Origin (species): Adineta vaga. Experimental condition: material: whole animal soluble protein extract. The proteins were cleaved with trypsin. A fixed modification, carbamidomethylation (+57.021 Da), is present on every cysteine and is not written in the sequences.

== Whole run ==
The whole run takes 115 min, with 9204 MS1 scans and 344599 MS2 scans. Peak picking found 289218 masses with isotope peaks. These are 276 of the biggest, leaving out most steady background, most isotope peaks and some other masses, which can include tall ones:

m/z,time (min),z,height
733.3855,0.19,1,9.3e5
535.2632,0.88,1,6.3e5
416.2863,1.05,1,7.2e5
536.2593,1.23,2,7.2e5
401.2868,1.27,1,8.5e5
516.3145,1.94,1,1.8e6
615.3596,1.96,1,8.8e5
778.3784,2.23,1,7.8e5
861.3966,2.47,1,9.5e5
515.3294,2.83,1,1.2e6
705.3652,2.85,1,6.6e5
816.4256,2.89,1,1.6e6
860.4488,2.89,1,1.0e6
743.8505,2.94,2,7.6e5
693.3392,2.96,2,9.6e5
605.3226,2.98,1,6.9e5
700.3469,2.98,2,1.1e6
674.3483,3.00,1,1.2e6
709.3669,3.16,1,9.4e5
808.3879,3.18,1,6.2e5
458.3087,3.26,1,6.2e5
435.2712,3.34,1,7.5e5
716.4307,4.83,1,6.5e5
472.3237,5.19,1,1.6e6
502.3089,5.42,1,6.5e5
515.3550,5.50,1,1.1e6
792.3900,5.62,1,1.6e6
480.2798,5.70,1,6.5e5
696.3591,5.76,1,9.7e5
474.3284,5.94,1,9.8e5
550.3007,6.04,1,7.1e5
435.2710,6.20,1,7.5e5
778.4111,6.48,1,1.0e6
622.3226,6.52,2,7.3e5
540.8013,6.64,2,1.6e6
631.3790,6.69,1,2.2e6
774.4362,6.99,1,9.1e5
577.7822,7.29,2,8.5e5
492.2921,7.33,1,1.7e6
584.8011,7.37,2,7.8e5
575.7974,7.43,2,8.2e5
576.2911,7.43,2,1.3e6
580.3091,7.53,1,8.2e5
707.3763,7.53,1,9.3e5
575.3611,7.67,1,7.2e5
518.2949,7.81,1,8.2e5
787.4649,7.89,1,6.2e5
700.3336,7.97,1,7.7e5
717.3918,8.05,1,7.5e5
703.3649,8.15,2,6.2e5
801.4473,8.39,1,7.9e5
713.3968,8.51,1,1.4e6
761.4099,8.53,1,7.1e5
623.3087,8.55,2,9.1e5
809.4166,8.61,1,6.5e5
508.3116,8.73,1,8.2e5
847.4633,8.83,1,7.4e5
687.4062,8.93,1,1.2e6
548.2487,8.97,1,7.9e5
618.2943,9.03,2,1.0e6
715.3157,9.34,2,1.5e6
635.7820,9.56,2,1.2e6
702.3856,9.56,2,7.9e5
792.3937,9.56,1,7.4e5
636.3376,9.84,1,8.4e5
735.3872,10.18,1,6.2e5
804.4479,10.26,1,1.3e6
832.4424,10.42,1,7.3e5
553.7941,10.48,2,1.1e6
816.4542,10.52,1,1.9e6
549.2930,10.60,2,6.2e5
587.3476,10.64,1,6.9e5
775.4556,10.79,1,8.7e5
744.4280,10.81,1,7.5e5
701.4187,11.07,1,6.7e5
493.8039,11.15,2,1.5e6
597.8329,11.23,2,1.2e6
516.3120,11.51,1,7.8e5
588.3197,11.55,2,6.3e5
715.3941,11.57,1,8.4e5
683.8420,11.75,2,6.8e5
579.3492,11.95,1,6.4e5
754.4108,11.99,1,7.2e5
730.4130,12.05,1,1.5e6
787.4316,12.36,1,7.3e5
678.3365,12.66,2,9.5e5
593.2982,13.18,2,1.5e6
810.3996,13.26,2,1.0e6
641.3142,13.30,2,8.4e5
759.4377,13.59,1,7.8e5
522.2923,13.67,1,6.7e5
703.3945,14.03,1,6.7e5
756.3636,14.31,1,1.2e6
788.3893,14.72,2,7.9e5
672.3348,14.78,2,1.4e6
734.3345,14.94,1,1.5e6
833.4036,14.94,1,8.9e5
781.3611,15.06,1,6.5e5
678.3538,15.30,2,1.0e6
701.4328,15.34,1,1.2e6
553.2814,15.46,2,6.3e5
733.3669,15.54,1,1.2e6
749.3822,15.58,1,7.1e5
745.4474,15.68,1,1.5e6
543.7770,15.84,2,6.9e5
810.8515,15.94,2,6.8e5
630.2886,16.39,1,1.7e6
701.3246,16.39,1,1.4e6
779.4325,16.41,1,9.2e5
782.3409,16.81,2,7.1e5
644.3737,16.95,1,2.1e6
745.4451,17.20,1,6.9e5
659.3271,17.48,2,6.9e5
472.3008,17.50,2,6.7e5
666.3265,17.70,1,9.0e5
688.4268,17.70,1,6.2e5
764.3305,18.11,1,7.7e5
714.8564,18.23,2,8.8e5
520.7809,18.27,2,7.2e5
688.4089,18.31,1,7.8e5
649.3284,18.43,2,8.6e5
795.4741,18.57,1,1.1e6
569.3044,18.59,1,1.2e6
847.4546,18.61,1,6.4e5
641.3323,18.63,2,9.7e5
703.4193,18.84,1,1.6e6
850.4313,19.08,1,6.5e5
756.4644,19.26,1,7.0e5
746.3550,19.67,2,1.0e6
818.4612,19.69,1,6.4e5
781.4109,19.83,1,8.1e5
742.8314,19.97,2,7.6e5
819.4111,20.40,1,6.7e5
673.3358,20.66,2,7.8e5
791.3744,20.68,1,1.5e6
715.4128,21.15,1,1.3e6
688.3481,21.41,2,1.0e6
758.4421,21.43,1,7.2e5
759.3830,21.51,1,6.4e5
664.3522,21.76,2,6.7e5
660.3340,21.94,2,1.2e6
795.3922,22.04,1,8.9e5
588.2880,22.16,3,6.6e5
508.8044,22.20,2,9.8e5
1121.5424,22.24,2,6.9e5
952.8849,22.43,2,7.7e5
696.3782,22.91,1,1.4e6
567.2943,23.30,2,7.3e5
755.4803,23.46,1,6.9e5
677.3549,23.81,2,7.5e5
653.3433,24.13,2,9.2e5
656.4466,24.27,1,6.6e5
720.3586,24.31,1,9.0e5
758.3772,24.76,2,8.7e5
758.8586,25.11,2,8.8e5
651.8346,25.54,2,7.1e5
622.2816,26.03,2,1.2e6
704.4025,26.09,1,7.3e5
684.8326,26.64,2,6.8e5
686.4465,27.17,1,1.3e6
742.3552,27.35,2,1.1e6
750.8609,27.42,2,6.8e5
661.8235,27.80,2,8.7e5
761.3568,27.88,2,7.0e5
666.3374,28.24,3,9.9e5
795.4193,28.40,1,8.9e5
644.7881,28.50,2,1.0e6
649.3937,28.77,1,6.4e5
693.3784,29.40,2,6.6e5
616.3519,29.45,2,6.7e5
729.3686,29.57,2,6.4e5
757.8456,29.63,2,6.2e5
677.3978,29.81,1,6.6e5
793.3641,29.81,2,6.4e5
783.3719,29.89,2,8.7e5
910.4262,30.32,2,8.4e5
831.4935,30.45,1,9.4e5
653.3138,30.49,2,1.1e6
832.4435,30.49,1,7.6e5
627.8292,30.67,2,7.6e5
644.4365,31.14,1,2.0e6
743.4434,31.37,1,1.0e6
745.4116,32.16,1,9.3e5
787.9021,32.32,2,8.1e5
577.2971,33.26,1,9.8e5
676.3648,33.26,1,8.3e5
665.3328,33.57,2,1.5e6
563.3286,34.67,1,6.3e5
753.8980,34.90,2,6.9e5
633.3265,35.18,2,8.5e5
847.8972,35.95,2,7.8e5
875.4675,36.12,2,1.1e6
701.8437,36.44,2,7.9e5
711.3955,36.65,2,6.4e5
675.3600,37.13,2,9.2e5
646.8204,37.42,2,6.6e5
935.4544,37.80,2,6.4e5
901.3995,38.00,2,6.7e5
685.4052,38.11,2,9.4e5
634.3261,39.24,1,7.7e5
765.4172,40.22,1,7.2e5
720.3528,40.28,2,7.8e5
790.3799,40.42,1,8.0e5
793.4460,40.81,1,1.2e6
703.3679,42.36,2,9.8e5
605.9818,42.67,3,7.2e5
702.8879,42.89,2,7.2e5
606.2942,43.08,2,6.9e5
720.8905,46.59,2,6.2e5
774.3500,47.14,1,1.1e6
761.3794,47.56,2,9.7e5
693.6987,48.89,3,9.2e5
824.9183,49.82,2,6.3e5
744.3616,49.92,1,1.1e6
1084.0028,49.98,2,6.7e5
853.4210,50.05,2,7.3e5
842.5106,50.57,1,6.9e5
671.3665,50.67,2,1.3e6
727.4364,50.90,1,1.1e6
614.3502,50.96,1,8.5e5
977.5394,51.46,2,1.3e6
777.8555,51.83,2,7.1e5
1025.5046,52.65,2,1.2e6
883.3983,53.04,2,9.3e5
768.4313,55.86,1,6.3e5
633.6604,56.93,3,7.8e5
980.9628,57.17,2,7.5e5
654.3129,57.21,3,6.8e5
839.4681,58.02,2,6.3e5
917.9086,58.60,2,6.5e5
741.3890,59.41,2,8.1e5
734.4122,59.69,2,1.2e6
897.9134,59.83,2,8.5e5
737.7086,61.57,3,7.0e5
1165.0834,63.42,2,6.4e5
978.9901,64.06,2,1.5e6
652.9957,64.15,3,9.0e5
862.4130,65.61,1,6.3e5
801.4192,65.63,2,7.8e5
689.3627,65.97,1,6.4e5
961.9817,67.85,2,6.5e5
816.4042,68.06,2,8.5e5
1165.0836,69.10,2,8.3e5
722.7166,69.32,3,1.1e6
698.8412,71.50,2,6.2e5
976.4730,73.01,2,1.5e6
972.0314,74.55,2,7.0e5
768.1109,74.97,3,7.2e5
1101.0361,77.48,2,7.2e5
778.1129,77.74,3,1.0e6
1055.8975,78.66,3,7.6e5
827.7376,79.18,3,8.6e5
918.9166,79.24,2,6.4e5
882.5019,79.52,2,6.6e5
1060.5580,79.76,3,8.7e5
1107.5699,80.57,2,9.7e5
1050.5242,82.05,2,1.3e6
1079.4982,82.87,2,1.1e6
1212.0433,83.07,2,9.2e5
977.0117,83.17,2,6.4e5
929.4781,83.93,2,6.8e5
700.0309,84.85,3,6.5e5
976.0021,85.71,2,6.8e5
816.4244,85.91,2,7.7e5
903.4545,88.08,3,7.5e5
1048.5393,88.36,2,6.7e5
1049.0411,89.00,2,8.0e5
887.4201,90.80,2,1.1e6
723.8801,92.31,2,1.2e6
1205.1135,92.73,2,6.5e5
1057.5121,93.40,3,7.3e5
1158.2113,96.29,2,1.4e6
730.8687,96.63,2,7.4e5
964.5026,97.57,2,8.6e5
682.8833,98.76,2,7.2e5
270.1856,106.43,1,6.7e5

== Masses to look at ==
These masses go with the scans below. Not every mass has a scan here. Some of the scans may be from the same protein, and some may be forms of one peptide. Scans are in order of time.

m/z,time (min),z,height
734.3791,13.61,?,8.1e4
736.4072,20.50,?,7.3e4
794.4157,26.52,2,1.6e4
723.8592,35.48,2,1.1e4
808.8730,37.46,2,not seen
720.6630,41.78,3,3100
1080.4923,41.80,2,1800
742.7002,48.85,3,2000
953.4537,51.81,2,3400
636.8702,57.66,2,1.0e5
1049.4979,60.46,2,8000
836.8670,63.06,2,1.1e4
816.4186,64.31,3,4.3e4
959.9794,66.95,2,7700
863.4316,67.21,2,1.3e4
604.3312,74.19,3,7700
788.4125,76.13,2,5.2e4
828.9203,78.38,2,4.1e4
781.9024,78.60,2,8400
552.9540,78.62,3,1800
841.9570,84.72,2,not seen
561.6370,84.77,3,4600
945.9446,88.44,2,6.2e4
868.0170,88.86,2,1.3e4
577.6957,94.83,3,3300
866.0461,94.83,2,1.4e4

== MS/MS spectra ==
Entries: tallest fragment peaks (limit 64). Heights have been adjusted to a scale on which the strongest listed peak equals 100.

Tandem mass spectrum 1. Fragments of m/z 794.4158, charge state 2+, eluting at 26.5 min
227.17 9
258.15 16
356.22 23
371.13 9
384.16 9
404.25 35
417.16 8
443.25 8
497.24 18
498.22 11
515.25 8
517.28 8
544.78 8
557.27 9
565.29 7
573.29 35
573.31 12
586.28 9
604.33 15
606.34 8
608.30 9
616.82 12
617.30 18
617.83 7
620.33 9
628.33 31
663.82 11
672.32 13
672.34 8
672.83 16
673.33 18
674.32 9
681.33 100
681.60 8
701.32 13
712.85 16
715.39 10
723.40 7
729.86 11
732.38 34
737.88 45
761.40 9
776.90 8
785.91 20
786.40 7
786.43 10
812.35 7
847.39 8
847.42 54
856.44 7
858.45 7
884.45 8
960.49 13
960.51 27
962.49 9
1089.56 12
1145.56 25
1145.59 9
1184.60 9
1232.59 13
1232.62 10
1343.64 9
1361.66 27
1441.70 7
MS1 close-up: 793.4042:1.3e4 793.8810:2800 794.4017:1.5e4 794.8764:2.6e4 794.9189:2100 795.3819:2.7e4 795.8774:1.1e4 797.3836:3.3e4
Interpreted peaks: nothing assigned
Suggested sequence: unidentified

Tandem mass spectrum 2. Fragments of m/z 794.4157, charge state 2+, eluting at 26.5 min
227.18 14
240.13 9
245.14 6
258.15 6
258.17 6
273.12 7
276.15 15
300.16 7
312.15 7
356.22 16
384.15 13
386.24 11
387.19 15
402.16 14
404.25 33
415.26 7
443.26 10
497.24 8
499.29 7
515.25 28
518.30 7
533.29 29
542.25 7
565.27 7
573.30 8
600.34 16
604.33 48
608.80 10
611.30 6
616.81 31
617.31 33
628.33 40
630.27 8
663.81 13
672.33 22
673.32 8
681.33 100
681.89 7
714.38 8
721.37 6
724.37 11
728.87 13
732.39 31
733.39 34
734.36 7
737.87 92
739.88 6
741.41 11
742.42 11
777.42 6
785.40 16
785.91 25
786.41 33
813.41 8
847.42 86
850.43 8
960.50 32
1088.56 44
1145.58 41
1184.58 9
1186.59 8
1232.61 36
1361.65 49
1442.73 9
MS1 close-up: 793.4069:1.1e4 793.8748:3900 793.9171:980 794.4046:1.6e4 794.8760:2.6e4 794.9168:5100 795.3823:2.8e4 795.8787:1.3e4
Interpreted peaks: nothing assigned
Suggested sequence: no reliable match

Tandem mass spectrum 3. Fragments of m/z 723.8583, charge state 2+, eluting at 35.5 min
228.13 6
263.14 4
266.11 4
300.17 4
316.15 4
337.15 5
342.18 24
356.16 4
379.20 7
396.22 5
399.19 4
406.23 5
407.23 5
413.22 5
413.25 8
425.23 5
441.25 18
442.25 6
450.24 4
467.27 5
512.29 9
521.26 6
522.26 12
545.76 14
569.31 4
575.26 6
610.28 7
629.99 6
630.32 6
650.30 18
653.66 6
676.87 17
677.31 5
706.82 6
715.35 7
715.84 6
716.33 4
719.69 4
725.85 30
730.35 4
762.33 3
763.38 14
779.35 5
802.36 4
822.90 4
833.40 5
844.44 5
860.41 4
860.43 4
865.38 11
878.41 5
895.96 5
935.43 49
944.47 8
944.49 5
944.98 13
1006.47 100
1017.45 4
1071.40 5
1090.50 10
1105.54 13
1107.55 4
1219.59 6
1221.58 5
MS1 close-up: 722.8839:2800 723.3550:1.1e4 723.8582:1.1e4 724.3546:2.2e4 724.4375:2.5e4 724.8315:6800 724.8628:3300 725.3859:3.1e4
Interpreted peaks: 406.23 -> y4, 521.26 -> y5 +S(+27.99), 650.30 -> y6 +E, 763.38 -> y7 +I, 878.41 -> y8 +D, 935.43 -> y9 +G, 1006.47 -> y10 +A, 1105.54 -> y11 +V, 1219.59 -> y12 +N, 228.13 -> b2 +LN, 342.18 -> b3 +N, 441.25 -> b4 +V, 512.29 -> b5 +A, 569.31 -> b6 +G, 860.41 -> y8-H2O, 413.25 -> a4, 715.35 -> precursor-NH3^2
Suggested sequence: LNNVAGDIES(+27.99)TTGK - 0.65 or LNNVAGDIESTT(+27.99)GK - 0.15 or LNNVAGDIEST(+27.99)TGK - 0.05
Protein: PH domain-containing protein (XAT740_LOCUS15911, A0A814KKN0, Adineta ricciae)

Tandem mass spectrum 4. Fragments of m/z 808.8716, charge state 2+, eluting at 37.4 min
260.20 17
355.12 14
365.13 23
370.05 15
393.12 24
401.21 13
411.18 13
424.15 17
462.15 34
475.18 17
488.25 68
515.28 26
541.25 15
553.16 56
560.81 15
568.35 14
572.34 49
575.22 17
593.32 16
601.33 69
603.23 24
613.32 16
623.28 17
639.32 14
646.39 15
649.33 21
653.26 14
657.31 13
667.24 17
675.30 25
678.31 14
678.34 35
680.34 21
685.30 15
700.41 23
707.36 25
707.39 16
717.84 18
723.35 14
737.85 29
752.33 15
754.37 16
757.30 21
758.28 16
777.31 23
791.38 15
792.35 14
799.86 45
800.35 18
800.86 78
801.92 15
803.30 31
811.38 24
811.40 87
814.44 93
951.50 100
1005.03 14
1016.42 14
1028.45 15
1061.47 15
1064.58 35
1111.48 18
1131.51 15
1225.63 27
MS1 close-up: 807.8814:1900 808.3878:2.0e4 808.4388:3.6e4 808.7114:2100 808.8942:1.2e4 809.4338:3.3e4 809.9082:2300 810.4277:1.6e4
Interpreted peaks: 401.21 -> y3 +PER, 488.25 -> y4 +S, 601.33 -> y5 +L, 700.41 -> y6 +V, 814.44 -> y7 +N, 951.50 -> y8 +H, 1064.58 -> y9 +I, 678.34 -> y11^2 +MC, 393.12 -> b3 +CTM, 553.16 -> b4 +C, 803.30 -> b6 +IH, 1016.42 -> b8 +NV, 1111.48 -> b9-H2O, 365.13 -> a3, 799.86 -> precursor-H2O^2, 800.35 -> precursor-NH3^2, 411.18 -> int. CIH
Suggested sequence: CTMCIHNVLSPER - 0.99
Protein: PH domain-containing protein (XAT740_LOCUS15911, A0A814KKN0, Adineta ricciae)

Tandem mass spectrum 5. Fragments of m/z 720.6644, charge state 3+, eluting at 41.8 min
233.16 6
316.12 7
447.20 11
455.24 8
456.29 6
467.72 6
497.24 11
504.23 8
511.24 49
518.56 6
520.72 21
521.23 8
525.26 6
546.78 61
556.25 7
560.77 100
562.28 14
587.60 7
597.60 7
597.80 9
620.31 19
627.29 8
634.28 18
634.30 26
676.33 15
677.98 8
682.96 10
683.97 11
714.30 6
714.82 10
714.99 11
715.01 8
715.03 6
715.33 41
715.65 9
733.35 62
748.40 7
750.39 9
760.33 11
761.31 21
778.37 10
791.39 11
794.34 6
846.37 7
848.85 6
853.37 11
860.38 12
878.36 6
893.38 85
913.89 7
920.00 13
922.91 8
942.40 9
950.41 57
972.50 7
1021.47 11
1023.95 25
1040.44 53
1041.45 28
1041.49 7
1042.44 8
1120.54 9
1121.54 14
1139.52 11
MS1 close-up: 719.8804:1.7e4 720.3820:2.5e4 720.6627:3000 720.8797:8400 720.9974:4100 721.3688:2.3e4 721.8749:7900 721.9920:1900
Interpreted peaks: 562.28 -> y5, 676.33 -> y6 +N, 733.35 -> y7 +G, 893.38 -> y8 +C, 447.20 -> y8^2, 1040.44 -> y9 +F, 520.72 -> y9^2, 1139.52 -> y10 +V, 627.29 -> y11^2 +N, 760.33 -> y13^2 +HE, 853.37 -> y14^2 +W, 950.41 -> y16^2 +GH, 1023.95 -> y17^2 +F, 682.96 -> y17^3, 455.24 -> b4, 778.37 -> b6 +WH, 1021.47 -> b8 +EN, 511.24 -> b8^2, 1120.54 -> b9 +V, 560.77 -> b9^2, 634.30 -> b10^2 +F, 715.33 -> y7-H2O, 848.85 -> b14-NH3^2, 233.16 -> a2, 750.39 -> a6, 714.99 -> precursor-NH3^3
Suggested sequence: IFGHWHENVFCGNDQTAK - 0.99
Protein: PH domain-containing protein (XAT740_LOCUS15911, A0A814KKN0, Adineta ricciae)

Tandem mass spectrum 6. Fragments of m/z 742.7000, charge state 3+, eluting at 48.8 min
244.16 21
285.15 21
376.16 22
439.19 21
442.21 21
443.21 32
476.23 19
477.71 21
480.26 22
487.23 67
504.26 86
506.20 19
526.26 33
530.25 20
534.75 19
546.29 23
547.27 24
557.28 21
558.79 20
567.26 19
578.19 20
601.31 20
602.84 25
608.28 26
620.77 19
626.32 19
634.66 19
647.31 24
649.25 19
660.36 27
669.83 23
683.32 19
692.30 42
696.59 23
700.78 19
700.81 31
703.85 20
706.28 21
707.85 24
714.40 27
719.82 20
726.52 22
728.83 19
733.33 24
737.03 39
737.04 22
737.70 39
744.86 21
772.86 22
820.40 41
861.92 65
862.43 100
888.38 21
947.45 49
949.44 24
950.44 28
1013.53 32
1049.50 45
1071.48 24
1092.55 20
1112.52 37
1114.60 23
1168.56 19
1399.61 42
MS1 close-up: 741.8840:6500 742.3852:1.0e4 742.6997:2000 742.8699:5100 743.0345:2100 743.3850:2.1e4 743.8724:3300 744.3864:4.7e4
Interpreted peaks: 547.27 -> y4, 660.36 -> y5 +I, 820.40 -> y6 +C, 949.44 -> y7 +E, 1112.52 -> y8 +Y, 1399.61 -> y11 +GET, 861.92 -> y14^2 +PLL, 1049.50 -> y17^2 +NFN, 504.26 -> b4, 601.31 -> b5 +P, 714.40 -> b6 +L, 1013.53 -> b9 +LGE, 1114.60 -> b10 +T, 703.85 -> b12^2 +YE, 530.25 -> y4-NH3, 487.23 -> b4-NH3, 737.03 -> precursor-NH3^3, 376.16 -> int. NFN, 862.43 -> y14^2 iso1, 950.44 -> y7 iso1
Suggested sequence: KNFNPLLGETYECIREDK - 0.99
Protein: PH domain-containing protein (XAT740_LOCUS15911, A0A814KKN0, Adineta ricciae)

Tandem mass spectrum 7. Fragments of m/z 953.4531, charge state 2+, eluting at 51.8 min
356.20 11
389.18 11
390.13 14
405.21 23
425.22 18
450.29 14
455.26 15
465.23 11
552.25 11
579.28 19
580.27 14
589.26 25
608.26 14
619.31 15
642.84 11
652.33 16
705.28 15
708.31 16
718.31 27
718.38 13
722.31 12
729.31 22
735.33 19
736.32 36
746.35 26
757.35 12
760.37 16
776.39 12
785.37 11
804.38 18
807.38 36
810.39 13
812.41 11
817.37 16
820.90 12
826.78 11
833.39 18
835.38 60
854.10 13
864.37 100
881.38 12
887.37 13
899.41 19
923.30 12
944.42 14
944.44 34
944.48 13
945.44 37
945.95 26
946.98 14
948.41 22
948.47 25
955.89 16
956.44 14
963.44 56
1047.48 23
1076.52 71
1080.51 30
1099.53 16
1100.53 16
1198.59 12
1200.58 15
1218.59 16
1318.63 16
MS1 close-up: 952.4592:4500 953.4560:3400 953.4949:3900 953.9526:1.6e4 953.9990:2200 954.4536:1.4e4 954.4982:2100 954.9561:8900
Interpreted peaks: 405.21 -> y4, 579.28 -> y6 +SS, 708.31 -> y7 +E, 807.38 -> y8 +V, 746.35 -> y14^2, 552.25 -> b4, 887.37 -> b7 +YGD, 1099.53 -> b9 +VL, 1198.59 -> b10 +V, 944.44 -> precursor-H2O^2, 1100.53 -> b9 iso1
Suggested sequence: WIDHYGDVLVESSSGNK - 0.90
Protein: PH domain-containing protein (XAT740_LOCUS15911, A0A814KKN0, Adineta ricciae)

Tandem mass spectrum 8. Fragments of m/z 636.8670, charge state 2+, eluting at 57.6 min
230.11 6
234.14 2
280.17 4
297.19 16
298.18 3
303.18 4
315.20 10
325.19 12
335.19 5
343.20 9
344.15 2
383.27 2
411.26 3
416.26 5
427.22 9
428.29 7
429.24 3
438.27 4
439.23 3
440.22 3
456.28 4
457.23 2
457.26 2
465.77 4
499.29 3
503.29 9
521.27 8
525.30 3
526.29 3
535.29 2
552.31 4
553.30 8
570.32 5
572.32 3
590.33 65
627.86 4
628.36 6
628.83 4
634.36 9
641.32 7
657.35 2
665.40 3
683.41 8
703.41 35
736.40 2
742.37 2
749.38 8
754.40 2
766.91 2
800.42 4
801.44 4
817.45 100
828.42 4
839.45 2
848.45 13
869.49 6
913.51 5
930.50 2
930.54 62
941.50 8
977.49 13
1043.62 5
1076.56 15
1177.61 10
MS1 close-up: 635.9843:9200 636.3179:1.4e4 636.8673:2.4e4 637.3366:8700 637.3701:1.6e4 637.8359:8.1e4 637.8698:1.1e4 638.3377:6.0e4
Interpreted peaks: nothing assigned
Suggested sequence: not identified

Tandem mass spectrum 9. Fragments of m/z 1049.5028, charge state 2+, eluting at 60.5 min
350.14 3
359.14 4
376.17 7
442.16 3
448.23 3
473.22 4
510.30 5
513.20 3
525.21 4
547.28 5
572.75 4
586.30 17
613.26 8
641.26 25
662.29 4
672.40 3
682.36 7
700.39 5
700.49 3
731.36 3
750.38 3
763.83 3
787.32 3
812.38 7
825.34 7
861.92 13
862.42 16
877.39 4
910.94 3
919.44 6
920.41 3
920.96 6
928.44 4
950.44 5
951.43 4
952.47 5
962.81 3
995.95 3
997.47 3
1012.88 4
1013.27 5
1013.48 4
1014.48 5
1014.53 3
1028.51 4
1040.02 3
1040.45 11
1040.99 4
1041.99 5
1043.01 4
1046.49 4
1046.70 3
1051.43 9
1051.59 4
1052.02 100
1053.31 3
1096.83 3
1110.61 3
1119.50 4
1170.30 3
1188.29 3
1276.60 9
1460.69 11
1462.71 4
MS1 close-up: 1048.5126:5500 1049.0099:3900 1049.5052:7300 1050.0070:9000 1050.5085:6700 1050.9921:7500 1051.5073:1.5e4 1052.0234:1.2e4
Relative to scan 6, this peptide measures about 128.09 Da lighter. Shared peaks include scan 6's y4 and y14^2. Moved by the same mass: that scan's b4 to 376.17 (b3 here), b5 to 473.22 (b4 here), b6 to 586.30 (b5 here).
Interpreted peaks: 547.28 -> y4, 861.92 -> y14^2, 376.17 -> b3 +NFN, 473.22 -> b4 +P, 586.30 -> b5 +L, 359.14 -> b3-NH3, 682.36 -> b6-NH3, 1040.99 -> precursor-NH3^2, 862.42 -> y14^2 iso1
Suggested sequence: NFNPLLGETYECIREDK - 0.90
Protein: PH domain-containing protein (XAT740_LOCUS15911, A0A814KKN0, Adineta ricciae)

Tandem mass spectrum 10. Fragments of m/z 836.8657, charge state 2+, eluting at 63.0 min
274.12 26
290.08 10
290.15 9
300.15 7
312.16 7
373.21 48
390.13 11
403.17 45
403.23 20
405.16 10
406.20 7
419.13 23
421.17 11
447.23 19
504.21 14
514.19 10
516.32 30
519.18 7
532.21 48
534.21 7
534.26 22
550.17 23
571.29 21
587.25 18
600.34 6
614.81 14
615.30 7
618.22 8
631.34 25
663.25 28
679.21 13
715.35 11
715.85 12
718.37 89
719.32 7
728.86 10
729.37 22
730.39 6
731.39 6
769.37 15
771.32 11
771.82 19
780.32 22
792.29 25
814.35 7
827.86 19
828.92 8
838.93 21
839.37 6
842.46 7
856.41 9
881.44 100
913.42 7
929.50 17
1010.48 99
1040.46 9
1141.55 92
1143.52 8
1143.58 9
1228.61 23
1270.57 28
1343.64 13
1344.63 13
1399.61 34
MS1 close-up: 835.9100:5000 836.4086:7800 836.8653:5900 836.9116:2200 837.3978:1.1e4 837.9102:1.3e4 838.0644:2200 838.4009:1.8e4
Interpreted peaks: 290.15 -> y2 +DR, 403.23 -> y3 +L, 516.32 -> y4 +L, 631.34 -> y5 +D, 718.37 -> y6 +S, 881.44 -> y7 +Y, 1010.48 -> y8 +E, 1270.57 -> y10 +EM, 1399.61 -> y11 +E, 780.32 -> y12^2 +C, 274.12 -> b2 +LC, 403.17 -> b3 +E, 532.21 -> b4 +E, 663.25 -> b5 +M, 792.29 -> b6 +E, 771.32 -> y12-H2O^2, 771.82 -> y12-NH3^2, 514.19 -> b4-H2O, 504.21 -> a4, 827.86 -> precursor-H2O^2, 290.08 -> int. CE, 390.13 -> int. EEM, 419.13 -> int. CEE, 519.18 -> int. EEME, 550.17 -> int. CEEM
Suggested sequence: LCEEMEYSDLLDR - 0.99
Protein: PH domain-containing protein (XAT740_LOCUS15911, A0A814KKN0, Adineta ricciae)

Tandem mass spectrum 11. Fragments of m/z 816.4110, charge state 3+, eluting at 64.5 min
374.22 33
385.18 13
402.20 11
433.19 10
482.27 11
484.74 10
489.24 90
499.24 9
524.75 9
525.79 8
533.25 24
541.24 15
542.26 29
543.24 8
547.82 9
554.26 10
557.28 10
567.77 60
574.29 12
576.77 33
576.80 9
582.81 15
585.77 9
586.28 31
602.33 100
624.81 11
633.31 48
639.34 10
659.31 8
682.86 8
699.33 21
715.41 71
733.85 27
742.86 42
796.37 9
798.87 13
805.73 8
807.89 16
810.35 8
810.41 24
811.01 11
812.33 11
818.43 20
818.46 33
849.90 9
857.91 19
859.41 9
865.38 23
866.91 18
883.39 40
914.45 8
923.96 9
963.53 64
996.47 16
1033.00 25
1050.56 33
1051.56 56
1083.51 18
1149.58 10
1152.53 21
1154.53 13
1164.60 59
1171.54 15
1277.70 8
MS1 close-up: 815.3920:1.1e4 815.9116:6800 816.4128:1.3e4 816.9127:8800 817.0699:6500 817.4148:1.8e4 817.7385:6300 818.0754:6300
Interpreted peaks: 374.22 -> y3 +AQR, 489.24 -> y4 +D, 602.33 -> y5 +L, 715.41 -> y6 +L, 963.53 -> y8 +FT, 482.27 -> y8^2, 1050.56 -> y9 +S, 525.79 -> y9^2, 1164.60 -> y10 +N, 582.81 -> y10^2, 1277.70 -> y11 +I, 639.34 -> y11^2, 682.86 -> y12^2 +S, 541.24 -> b6, 796.37 -> b9 +PSA, 883.39 -> b10 +S, 996.47 -> b11 +I, 1083.51 -> b12 +S, 542.26 -> b12^2, 585.77 -> b13^2 +S, 699.33 -> b15^2 +IN, 742.86 -> b16^2 +S, 866.91 -> b18^2 +FT, 574.29 -> y10-NH3^2, 865.38 -> b10-H2O, 433.19 -> b10-H2O^2, 533.25 -> b12-H2O^2, 1152.53 -> b13-H2O, 576.77 -> b13-H2O^2, 633.31 -> b14-H2O^2, 733.85 -> b16-H2O^2, 807.89 -> b17-NH3^2, 857.91 -> b18-H2O^2, 914.45 -> b19-H2O^2, 810.41 -> precursor-H2O^3, 402.20 -> int. SSIN
Suggested sequence: TSGGHTPSASISSINSFTLLDAQR - 0.99
Protein: a variant or close relative of PH domain-containing protein (XAT740_LOCUS15911, A0A814KKN0, Adineta ricciae)

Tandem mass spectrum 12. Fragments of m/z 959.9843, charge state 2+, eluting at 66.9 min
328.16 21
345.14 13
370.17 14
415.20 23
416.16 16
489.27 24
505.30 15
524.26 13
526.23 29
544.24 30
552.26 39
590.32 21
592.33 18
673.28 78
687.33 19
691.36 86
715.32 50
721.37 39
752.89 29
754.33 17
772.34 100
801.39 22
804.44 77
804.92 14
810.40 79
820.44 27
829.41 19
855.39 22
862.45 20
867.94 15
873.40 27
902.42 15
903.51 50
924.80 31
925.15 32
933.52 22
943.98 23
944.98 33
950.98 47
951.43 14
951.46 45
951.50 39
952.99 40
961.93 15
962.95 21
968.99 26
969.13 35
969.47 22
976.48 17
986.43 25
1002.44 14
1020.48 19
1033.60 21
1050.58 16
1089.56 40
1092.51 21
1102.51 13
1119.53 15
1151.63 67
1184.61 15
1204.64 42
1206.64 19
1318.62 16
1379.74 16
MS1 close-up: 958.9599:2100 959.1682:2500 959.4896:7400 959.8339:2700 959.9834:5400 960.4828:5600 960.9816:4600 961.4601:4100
Interpreted peaks: 505.30 -> y5, 592.33 -> y6 +S, 721.37 -> y7 +E, 820.44 -> y8 +V, 933.52 -> y9 +L, 1204.64 -> y12 +GDV, 752.89 -> y14^2 +HY, 810.40 -> y15^2 +D, 415.20 -> b3 +WID, 552.26 -> b4 +H, 715.32 -> b5 +Y, 772.34 -> b6 +G, 986.43 -> b8 +DV, 801.39 -> y15-H2O^2, 754.33 -> b6-H2O, 524.26 -> a4, 950.98 -> precursor-H2O^2, 951.46 -> precursor-NH3^2, 416.16 -> int. DHY
Suggested sequence: WIDHYGDVLVESSLGTK - 0.99
Protein: a variant or close relative of PH domain-containing protein (XAT740_LOCUS15911, A0A814KKN0, Adineta ricciae)

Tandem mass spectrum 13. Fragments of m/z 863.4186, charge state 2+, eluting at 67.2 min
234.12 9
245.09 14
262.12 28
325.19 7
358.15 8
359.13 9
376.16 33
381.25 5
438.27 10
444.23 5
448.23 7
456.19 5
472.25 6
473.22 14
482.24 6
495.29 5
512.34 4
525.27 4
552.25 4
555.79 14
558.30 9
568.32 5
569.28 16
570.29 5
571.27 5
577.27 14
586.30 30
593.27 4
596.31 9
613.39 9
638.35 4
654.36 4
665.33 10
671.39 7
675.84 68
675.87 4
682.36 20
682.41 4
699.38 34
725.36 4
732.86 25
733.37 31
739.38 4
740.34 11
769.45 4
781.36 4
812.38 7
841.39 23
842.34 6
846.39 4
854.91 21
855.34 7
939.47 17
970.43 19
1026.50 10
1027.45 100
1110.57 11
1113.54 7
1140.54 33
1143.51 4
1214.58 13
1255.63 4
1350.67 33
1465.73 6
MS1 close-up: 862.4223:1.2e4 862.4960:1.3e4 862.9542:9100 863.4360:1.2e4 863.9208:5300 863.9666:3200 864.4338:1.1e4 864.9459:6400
Compared with scan 9, the neutral mass is about 372.17 Da lighter. The peaks in common include scan 9's b3, b4 and b5. Moved by the same mass, divided by the ion's charge: scan 9's y14^2 to 675.84 (y11^2 here).
Interpreted peaks: 448.23 -> y3 +CIR, 577.27 -> y4 +E, 740.34 -> y5 +Y, 841.39 -> y6 +T, 970.43 -> y7 +E, 1027.45 -> y8 +G, 1140.54 -> y9 +L, 1350.67 -> y11 +PL, 675.84 -> y11^2, 732.86 -> y12^2 +N, 262.12 -> b2 +NF, 376.16 -> b3 +N, 473.22 -> b4 +P, 586.30 -> b5 +L, 699.38 -> b6 +L, 245.09 -> b2-NH3, 358.15 -> b3-H2O, 359.13 -> b3-NH3, 456.19 -> b4-NH3, 569.28 -> b5-NH3, 682.36 -> b6-NH3, 739.38 -> b7-NH3, 234.12 -> a2, 558.30 -> a5, 671.39 -> a6, 854.91 -> precursor-NH3^2, 381.25 -> int. PLLG, 438.27 -> int. NPLL, 472.25 -> int. FNPL, 733.37 -> y12^2 iso1
Suggested sequence: NFNPLLGETYECIR - 0.99
Protein: PH domain-containing protein (XAT740_LOCUS15911, A0A814KKN0, Adineta ricciae)

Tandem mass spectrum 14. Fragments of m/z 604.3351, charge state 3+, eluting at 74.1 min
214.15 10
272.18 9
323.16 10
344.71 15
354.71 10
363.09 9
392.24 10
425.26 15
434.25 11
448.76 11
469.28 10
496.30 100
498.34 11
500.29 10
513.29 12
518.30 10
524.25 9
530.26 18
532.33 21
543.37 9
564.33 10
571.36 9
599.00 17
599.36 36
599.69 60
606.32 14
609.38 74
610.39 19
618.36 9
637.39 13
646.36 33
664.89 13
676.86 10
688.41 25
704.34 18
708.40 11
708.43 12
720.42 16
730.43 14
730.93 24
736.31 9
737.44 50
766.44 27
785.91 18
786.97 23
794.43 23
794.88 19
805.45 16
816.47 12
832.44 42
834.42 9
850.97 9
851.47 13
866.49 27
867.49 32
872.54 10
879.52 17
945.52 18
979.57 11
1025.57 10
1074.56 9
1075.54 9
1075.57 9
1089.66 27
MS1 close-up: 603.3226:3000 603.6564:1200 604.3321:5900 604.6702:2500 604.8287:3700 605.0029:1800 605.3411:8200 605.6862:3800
Interpreted peaks: 425.26 -> y3 +LHR, 496.30 -> y4 +A, 609.38 -> y5 +I, 737.44 -> y6 +Q, 866.49 -> y7 +E, 979.57 -> y8 +L, 518.30 -> b4, 646.36 -> b5 +Q, 832.44 -> b6 +W, 945.52 -> b7 +L, 1074.56 -> b8 +E, 720.42 -> y6-NH3, 500.29 -> b4-H2O, 618.36 -> a5
Suggested sequence: KLFEQWLEQIALHR - 0.99
Protein: a variant or close relative of PH domain-containing protein (XAT740_LOCUS15911, A0A814KKN0, Adineta ricciae)

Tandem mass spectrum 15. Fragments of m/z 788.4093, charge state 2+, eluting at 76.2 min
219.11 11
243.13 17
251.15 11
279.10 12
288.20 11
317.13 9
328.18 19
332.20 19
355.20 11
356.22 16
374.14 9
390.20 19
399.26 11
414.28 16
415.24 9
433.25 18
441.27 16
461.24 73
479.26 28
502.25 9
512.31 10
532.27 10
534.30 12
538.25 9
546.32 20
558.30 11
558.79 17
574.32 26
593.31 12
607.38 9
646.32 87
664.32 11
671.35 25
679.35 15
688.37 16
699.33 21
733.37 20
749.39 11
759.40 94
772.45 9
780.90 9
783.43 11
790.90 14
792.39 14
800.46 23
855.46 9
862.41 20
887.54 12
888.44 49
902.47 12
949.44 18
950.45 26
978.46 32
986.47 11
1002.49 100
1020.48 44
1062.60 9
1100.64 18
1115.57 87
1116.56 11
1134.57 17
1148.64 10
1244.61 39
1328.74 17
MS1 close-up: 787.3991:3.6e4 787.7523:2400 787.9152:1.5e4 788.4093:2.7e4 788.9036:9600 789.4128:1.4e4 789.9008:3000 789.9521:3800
Interpreted peaks: nothing assigned
Suggested sequence: unidentified

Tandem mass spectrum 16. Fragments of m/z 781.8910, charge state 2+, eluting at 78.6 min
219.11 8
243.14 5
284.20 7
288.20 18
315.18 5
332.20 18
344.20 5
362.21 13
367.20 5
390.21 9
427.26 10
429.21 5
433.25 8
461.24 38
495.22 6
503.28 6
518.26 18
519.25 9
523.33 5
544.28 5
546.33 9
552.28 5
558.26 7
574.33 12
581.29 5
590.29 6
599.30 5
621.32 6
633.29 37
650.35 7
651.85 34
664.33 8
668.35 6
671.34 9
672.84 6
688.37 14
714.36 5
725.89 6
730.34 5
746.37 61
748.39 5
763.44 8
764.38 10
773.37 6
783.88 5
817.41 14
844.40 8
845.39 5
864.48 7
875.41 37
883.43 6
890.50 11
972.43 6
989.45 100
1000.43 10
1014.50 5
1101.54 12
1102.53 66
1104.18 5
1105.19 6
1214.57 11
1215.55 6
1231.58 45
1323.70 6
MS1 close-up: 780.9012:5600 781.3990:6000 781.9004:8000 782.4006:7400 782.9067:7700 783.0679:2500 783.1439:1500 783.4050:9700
Interpreted peaks: 288.20 -> y2 +LR, 518.26 -> y4 +DD, 633.29 -> y5 +D, 746.37 -> y6 +L, 875.41 -> y7 +E, 989.45 -> y8 +N, 495.22 -> y8^2, 1102.53 -> y9 +L, 1231.58 -> y10 +E, 672.84 -> y11^2 +I, 219.11 -> b2 +FA, 332.20 -> b3 +I, 461.24 -> b4 +E, 574.33 -> b5 +L, 688.37 -> b6 +N, 817.41 -> b7 +E, 972.43 -> y8-NH3, 1214.57 -> y10-NH3, 664.33 -> y11-NH3^2, 671.34 -> b6-NH3, 433.25 -> a4, 546.33 -> a5, 773.37 -> precursor-NH3^2, 427.26 -> int. AIEL
Suggested sequence: FAIELNELDDDLR - 0.99
Protein: PH domain-containing protein (XAT740_LOCUS15911, A0A814KKN0, Adineta ricciae) (or a close relative)

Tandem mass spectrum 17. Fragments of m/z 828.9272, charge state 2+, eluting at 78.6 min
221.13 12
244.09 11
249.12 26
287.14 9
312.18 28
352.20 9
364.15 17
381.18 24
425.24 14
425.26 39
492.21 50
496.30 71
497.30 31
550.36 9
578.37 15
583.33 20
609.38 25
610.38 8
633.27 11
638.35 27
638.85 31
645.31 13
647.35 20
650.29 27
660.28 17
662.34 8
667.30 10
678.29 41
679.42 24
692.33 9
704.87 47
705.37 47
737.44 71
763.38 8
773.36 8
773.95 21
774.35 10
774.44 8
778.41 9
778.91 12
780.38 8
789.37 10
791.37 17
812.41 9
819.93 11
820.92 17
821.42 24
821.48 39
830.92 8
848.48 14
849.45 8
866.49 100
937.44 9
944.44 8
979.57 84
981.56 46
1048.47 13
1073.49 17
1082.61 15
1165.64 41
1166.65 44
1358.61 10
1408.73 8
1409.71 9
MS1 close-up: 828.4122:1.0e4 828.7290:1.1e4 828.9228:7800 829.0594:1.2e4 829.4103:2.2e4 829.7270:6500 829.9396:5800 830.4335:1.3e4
Interpreted peaks: 312.18 -> y2 +HR, 425.26 -> y3 +L, 496.30 -> y4 +A, 609.38 -> y5 +I, 737.44 -> y6 +Q, 866.49 -> y7 +E, 979.57 -> y8 +L, 1165.64 -> y9 +W, 583.33 -> y9^2, 647.35 -> y10^2 +Q, 1408.73 -> y11 +D, 704.87 -> y11^2, 778.41 -> y12^2 +F, 249.12 -> b2 +TF, 364.15 -> b3 +D, 492.21 -> b4 +Q, 678.29 -> b5 +W, 791.37 -> b6 +L, 1048.47 -> b8 +EQ, 848.48 -> y7-H2O, 849.45 -> y7-NH3, 425.24 -> y7-NH3^2, 638.35 -> y10-H2O^2, 638.85 -> y10-NH3^2, 660.28 -> b5-H2O, 773.36 -> b6-H2O, 774.35 -> b6-NH3, 221.13 -> a2, 650.29 -> a5, 763.38 -> a6, 819.93 -> precursor-H2O^2, 244.09 -> int. DQ, 705.37 -> y11^2 iso1, 778.91 -> y12^2 iso1, 1166.65 -> y9 iso1
Suggested sequence: TFDQWLEQIALHR - 0.99
Protein: PH domain-containing protein (XAT740_LOCUS15911, A0A814KKN0, Adineta ricciae)

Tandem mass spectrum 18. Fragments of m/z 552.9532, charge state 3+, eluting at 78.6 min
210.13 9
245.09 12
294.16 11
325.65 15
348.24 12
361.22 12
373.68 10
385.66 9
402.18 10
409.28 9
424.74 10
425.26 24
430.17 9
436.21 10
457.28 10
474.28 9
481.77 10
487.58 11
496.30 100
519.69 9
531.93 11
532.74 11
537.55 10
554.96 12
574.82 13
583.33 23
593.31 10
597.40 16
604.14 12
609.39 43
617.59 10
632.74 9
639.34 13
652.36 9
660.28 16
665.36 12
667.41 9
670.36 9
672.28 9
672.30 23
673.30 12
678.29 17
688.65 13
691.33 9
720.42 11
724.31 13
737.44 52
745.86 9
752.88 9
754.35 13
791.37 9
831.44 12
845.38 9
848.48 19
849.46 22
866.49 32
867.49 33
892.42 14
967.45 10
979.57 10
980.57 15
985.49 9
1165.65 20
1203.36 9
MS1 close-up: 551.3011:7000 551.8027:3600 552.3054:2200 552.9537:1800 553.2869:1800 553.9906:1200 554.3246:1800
The same neutral mass as scan 17, at another charge and at about the same time. Shared peaks include scan 17's y3, y4, y5, y6, y7, y8, y9 and y9^2.
Interpreted peaks: 425.26 -> y3 +LHR, 496.30 -> y4 +A, 609.39 -> y5 +I, 737.44 -> y6 +Q, 866.49 -> y7 +E, 979.57 -> y8 +L, 1165.65 -> y9 +W, 583.33 -> y9^2, 678.29 -> b5, 791.37 -> b6 +L, 720.42 -> y6-NH3, 848.48 -> y7-H2O, 849.46 -> y7-NH3, 424.74 -> y7-H2O^2, 481.77 -> y8-NH3^2, 574.82 -> y9-NH3^2, 660.28 -> b5-H2O, 867.49 -> y7 iso1
Suggested sequence: TFDQWLEQIALHR - 0.99
Protein: PH domain-containing protein (XAT740_LOCUS15911, A0A814KKN0, Adineta ricciae)

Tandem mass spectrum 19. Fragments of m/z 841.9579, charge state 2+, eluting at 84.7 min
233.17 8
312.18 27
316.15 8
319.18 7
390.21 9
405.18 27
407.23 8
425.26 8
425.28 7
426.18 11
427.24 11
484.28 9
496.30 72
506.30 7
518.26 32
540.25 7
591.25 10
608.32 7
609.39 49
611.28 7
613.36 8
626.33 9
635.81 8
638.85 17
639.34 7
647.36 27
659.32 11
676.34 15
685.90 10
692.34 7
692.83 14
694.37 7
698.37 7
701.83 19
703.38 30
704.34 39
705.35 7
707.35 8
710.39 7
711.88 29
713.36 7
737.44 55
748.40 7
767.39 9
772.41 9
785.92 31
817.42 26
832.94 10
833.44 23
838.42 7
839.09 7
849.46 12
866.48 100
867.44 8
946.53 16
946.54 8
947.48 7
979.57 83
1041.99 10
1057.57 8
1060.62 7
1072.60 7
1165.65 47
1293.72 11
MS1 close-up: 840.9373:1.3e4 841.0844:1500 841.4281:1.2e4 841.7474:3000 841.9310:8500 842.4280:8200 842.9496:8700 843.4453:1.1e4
Compared with scan 14, the neutral mass is about 128.08 Da lighter. Shared peaks include scan 14's y3, y4, y5, y6, y7 and y8. Moved by the same mass: scan 14's b6 to 704.34 (b5 here), b7 to 817.42 (b6 here).
Interpreted peaks: 312.18 -> y2 +HR, 425.26 -> y3 +L, 496.30 -> y4 +A, 609.39 -> y5 +I, 737.44 -> y6 +Q, 866.48 -> y7 +E, 979.57 -> y8 +L, 1165.65 -> y9 +W, 1293.72 -> y10 +Q, 647.36 -> y10^2, 711.88 -> y11^2 +E, 390.21 -> b3 +LFE, 518.26 -> b4 +Q, 704.34 -> b5 +W, 817.42 -> b6 +L, 849.46 -> y7-NH3, 638.85 -> y10-NH3^2, 233.17 -> a2, 833.44 -> precursor-NH3^2, 405.18 -> int. FEQ, 484.28 -> int. LEQI, 591.25 -> int. FEQW
Suggested sequence: LFEQWLEQIALHR - 0.99
Protein: a variant or close relative of PH domain-containing protein (XAT740_LOCUS15911, A0A814KKN0, Adineta ricciae)

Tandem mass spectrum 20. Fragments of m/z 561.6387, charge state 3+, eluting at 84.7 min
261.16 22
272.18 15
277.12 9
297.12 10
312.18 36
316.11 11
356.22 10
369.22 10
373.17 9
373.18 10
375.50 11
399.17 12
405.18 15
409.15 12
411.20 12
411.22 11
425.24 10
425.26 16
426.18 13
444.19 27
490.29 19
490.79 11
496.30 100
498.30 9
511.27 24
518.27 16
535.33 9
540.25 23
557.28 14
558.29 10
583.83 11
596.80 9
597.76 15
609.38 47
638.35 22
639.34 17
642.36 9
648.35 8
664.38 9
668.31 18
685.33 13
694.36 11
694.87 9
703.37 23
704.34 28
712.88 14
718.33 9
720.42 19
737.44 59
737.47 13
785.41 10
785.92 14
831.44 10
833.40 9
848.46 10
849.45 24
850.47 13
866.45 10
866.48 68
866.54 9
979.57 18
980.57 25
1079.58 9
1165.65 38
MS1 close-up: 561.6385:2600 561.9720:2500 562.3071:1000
Same neutral mass as scan 19, in a different charge state and at about the same time. The peaks in common include that scan's y2, y3, y4, y5, y6, y7, y8 and y9.
Interpreted peaks: 312.18 -> y2 +HR, 425.26 -> y3 +L, 496.30 -> y4 +A, 609.38 -> y5 +I, 737.44 -> y6 +Q, 369.22 -> y6^2, 866.48 -> y7 +E, 979.57 -> y8 +L, 490.29 -> y8^2, 1165.65 -> y9 +W, 785.41 -> y12^2 +FEQ, 261.16 -> b2 +LF, 518.27 -> b4 +EQ, 704.34 -> b5 +W, 720.42 -> y6-NH3, 848.46 -> y7-H2O, 849.45 -> y7-NH3, 425.24 -> y7-NH3^2, 638.35 -> y10-H2O^2, 703.37 -> y11-NH3^2, 277.12 -> int. FE, 426.18 -> int. EQW-H2O, 444.19 -> int. EQW, 557.28 -> int. EQWL, 785.92 -> y12^2 iso1
Suggested sequence: LFEQWLEQIALHR - 0.99
Protein: a variant or close relative of PH domain-containing protein (XAT740_LOCUS15911, A0A814KKN0, Adineta ricciae)

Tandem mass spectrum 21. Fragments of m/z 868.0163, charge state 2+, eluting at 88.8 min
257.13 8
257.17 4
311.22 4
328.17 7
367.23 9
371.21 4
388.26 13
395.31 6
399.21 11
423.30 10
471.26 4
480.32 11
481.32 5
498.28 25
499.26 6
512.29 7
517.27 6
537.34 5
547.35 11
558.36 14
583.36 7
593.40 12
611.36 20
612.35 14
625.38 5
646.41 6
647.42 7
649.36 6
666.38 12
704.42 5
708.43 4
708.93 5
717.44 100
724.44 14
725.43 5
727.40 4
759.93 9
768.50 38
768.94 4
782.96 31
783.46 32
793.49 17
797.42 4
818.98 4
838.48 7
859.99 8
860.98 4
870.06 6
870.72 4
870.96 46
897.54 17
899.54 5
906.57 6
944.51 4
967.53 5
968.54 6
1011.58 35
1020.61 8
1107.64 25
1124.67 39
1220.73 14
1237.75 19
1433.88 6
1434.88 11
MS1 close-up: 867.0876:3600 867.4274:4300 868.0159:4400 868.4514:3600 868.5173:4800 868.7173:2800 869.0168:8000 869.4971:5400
Interpreted peaks: 388.26 -> y3 +LQK, 558.36 -> y5 +GL, 768.50 -> y7 +PL, 897.54 -> y8 +E, 1011.58 -> y9 +N, 1124.67 -> y10 +L, 1237.75 -> y11 +I, 1433.88 -> y13 +PV, 717.44 -> y13^2, 782.96 -> y14^2 +M, 399.21 -> b4, 498.28 -> b5 +V, 611.36 -> b6 +I, 724.44 -> b7 +L, 838.48 -> b8 +N, 967.53 -> b9 +E, 1107.64 -> y10-NH3, 1220.73 -> y11-NH3, 708.43 -> y13-H2O^2, 708.93 -> y13-NH3^2, 583.36 -> a6, 328.17 -> int. MPV, 423.30 -> int. PVIL, 537.34 -> int. PVILN, 666.38 -> int. PVILNE, 783.46 -> y14^2 iso1
Suggested sequence: VAMPVILNEPLGLLQK - 0.99
Protein: PH domain-containing protein (XAT740_LOCUS15911, A0A814KKN0, Adineta ricciae)

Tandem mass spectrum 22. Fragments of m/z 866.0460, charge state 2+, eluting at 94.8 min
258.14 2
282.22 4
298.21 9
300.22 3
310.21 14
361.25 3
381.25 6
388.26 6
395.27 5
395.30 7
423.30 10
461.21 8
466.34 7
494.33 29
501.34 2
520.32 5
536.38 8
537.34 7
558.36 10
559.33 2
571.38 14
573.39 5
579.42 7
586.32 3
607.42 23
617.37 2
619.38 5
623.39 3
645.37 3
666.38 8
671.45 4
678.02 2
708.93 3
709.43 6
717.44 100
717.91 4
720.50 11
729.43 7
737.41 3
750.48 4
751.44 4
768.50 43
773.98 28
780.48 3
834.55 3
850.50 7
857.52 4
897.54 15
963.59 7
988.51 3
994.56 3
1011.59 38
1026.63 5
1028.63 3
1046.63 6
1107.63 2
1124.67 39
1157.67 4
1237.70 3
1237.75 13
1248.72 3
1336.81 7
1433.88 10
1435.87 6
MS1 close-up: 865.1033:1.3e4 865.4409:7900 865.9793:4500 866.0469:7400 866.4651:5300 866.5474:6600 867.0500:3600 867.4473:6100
Interpreted peaks: 388.26 -> y3 +LQK, 501.34 -> y4 +L, 558.36 -> y5 +G, 671.45 -> y6 +L, 768.50 -> y7 +P, 897.54 -> y8 +E, 1011.59 -> y9 +N, 1124.67 -> y10 +L, 1237.75 -> y11 +I, 619.38 -> y11^2, 1336.81 -> y12 +V, 1433.88 -> y13 +P, 717.44 -> y13^2, 773.98 -> y14^2 +L, 298.21 -> b3 +IAL, 395.27 -> b4 +P, 494.33 -> b5 +V, 607.42 -> b6 +I, 720.50 -> b7 +L, 834.55 -> b8 +N, 963.59 -> b9 +E, 258.14 -> y2-NH3, 994.56 -> y9-NH3, 1107.63 -> y10-NH3, 708.93 -> y13-NH3^2, 466.34 -> a5, 579.42 -> a6, 857.52 -> precursor-NH3^2, 310.21 -> int. LPV, 423.30 -> int. LPVI, 537.34 -> int. PVILN, 666.38 -> int. PVILNE
Suggested sequence: IALPVILNEPLGLLQK - 0.99
Protein: a variant or close relative of PH domain-containing protein (XAT740_LOCUS15911, A0A814KKN0, Adineta ricciae)

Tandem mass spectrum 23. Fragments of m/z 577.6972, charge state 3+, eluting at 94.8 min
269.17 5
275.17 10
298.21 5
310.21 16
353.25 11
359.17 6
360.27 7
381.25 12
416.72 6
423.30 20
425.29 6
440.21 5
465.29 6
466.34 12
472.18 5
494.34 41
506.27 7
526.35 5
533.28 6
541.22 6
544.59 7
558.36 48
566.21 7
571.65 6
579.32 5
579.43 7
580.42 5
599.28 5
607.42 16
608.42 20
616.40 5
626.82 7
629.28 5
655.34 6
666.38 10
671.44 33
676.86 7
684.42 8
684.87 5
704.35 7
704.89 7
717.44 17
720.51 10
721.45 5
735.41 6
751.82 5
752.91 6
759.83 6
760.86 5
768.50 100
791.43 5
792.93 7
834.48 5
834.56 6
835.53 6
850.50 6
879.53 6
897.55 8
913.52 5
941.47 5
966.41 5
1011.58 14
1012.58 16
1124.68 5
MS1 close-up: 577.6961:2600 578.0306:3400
Same neutral mass as scan 22, in a different charge state and at about the same time. The peaks in common include that scan's b8, y5, y6, y7, y8, y9, y10 and y13^2.
Interpreted peaks: 275.17 -> y2 +QK, 558.36 -> y5 +GLL, 671.44 -> y6 +L, 768.50 -> y7 +P, 897.55 -> y8 +E, 1011.58 -> y9 +N, 1124.68 -> y10 +L, 717.44 -> y13^2 +PVI, 298.21 -> b3 +IAL, 494.34 -> b5 +PV, 607.42 -> b6 +I, 720.51 -> b7 +L, 834.56 -> b8 +N, 879.53 -> y8-H2O, 466.34 -> a5, 579.43 -> a6, 310.21 -> int. LPV, 381.25 -> int. ALPV, 423.30 -> int. LPVI, 666.38 -> int. PVILNE, 1012.58 -> y9 iso1
Suggested sequence: IALPVILNEPLGLLQK - 0.99
Protein: a variant or close relative of PH domain-containing protein (XAT740_LOCUS15911, A0A814KKN0, Adineta ricciae)

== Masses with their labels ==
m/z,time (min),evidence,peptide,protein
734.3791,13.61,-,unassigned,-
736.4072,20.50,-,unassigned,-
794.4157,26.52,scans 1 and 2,unassigned,-
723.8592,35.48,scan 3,LNNVAGDIES(+27.99)TTGK (site uncertain),PH domain-containing protein (A0A814KKN0)
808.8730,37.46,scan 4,CTMCIHNVLSPER,PH domain-containing protein (A0A814KKN0)
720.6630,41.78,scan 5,IFGHWHENVFCGNDQTAK,PH domain-containing protein (A0A814KKN0)
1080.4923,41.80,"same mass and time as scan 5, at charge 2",IFGHWHENVFCGNDQTAK,PH domain-containing protein (A0A814KKN0)
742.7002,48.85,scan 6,KNFNPLLGETYECIREDK,PH domain-containing protein (A0A814KKN0)
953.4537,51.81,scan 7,WIDHYGDVLVESSSGNK,PH domain-containing protein (A0A814KKN0)
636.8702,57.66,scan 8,unassigned,-
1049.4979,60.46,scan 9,NFNPLLGETYECIREDK,PH domain-containing protein (A0A814KKN0)
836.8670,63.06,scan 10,LCEEMEYSDLLDR,PH domain-containing protein (A0A814KKN0)
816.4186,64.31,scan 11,TSGGHTPSASISSINSFTLLDAQR,a variant or close relative of PH domain-containing protein (A0A814KKN0)
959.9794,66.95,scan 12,WIDHYGDVLVESSLGTK,a variant or close relative of PH domain-containing protein (A0A814KKN0)
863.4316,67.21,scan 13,NFNPLLGETYECIR,PH domain-containing protein (A0A814KKN0)
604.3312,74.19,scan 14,KLFEQWLEQIALHR,a variant or close relative of PH domain-containing protein (A0A814KKN0)
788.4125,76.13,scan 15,unassigned,-
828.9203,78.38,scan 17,TFDQWLEQIALHR,PH domain-containing protein (A0A814KKN0)
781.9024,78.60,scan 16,FAIELNELDDDLR,PH domain-containing protein (A0A814KKN0) (or a close relative)
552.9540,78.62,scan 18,TFDQWLEQIALHR,PH domain-containing protein (A0A814KKN0)
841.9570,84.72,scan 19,LFEQWLEQIALHR,a variant or close relative of PH domain-containing protein (A0A814KKN0)
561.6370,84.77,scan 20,LFEQWLEQIALHR,a variant or close relative of PH domain-containing protein (A0A814KKN0)
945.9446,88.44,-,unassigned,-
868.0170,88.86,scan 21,VAMPVILNEPLGLLQK,PH domain-containing protein (A0A814KKN0)
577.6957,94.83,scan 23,IALPVILNEPLGLLQK,a variant or close relative of PH domain-containing protein (A0A814KKN0)
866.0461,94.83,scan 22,IALPVILNEPLGLLQK,a variant or close relative of PH domain-containing protein (A0A814KKN0)

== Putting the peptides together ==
- Scans 3, 4, 5, 6, 7, 9, 10, 11, 12, 13, 14, 16, 17, 18, 19, 20, 21, 22 and 23: 16 peptides of PH domain-containing protein (XAT740_LOCUS15911, A0A814KKN0, Adineta ricciae) or of its close relatives.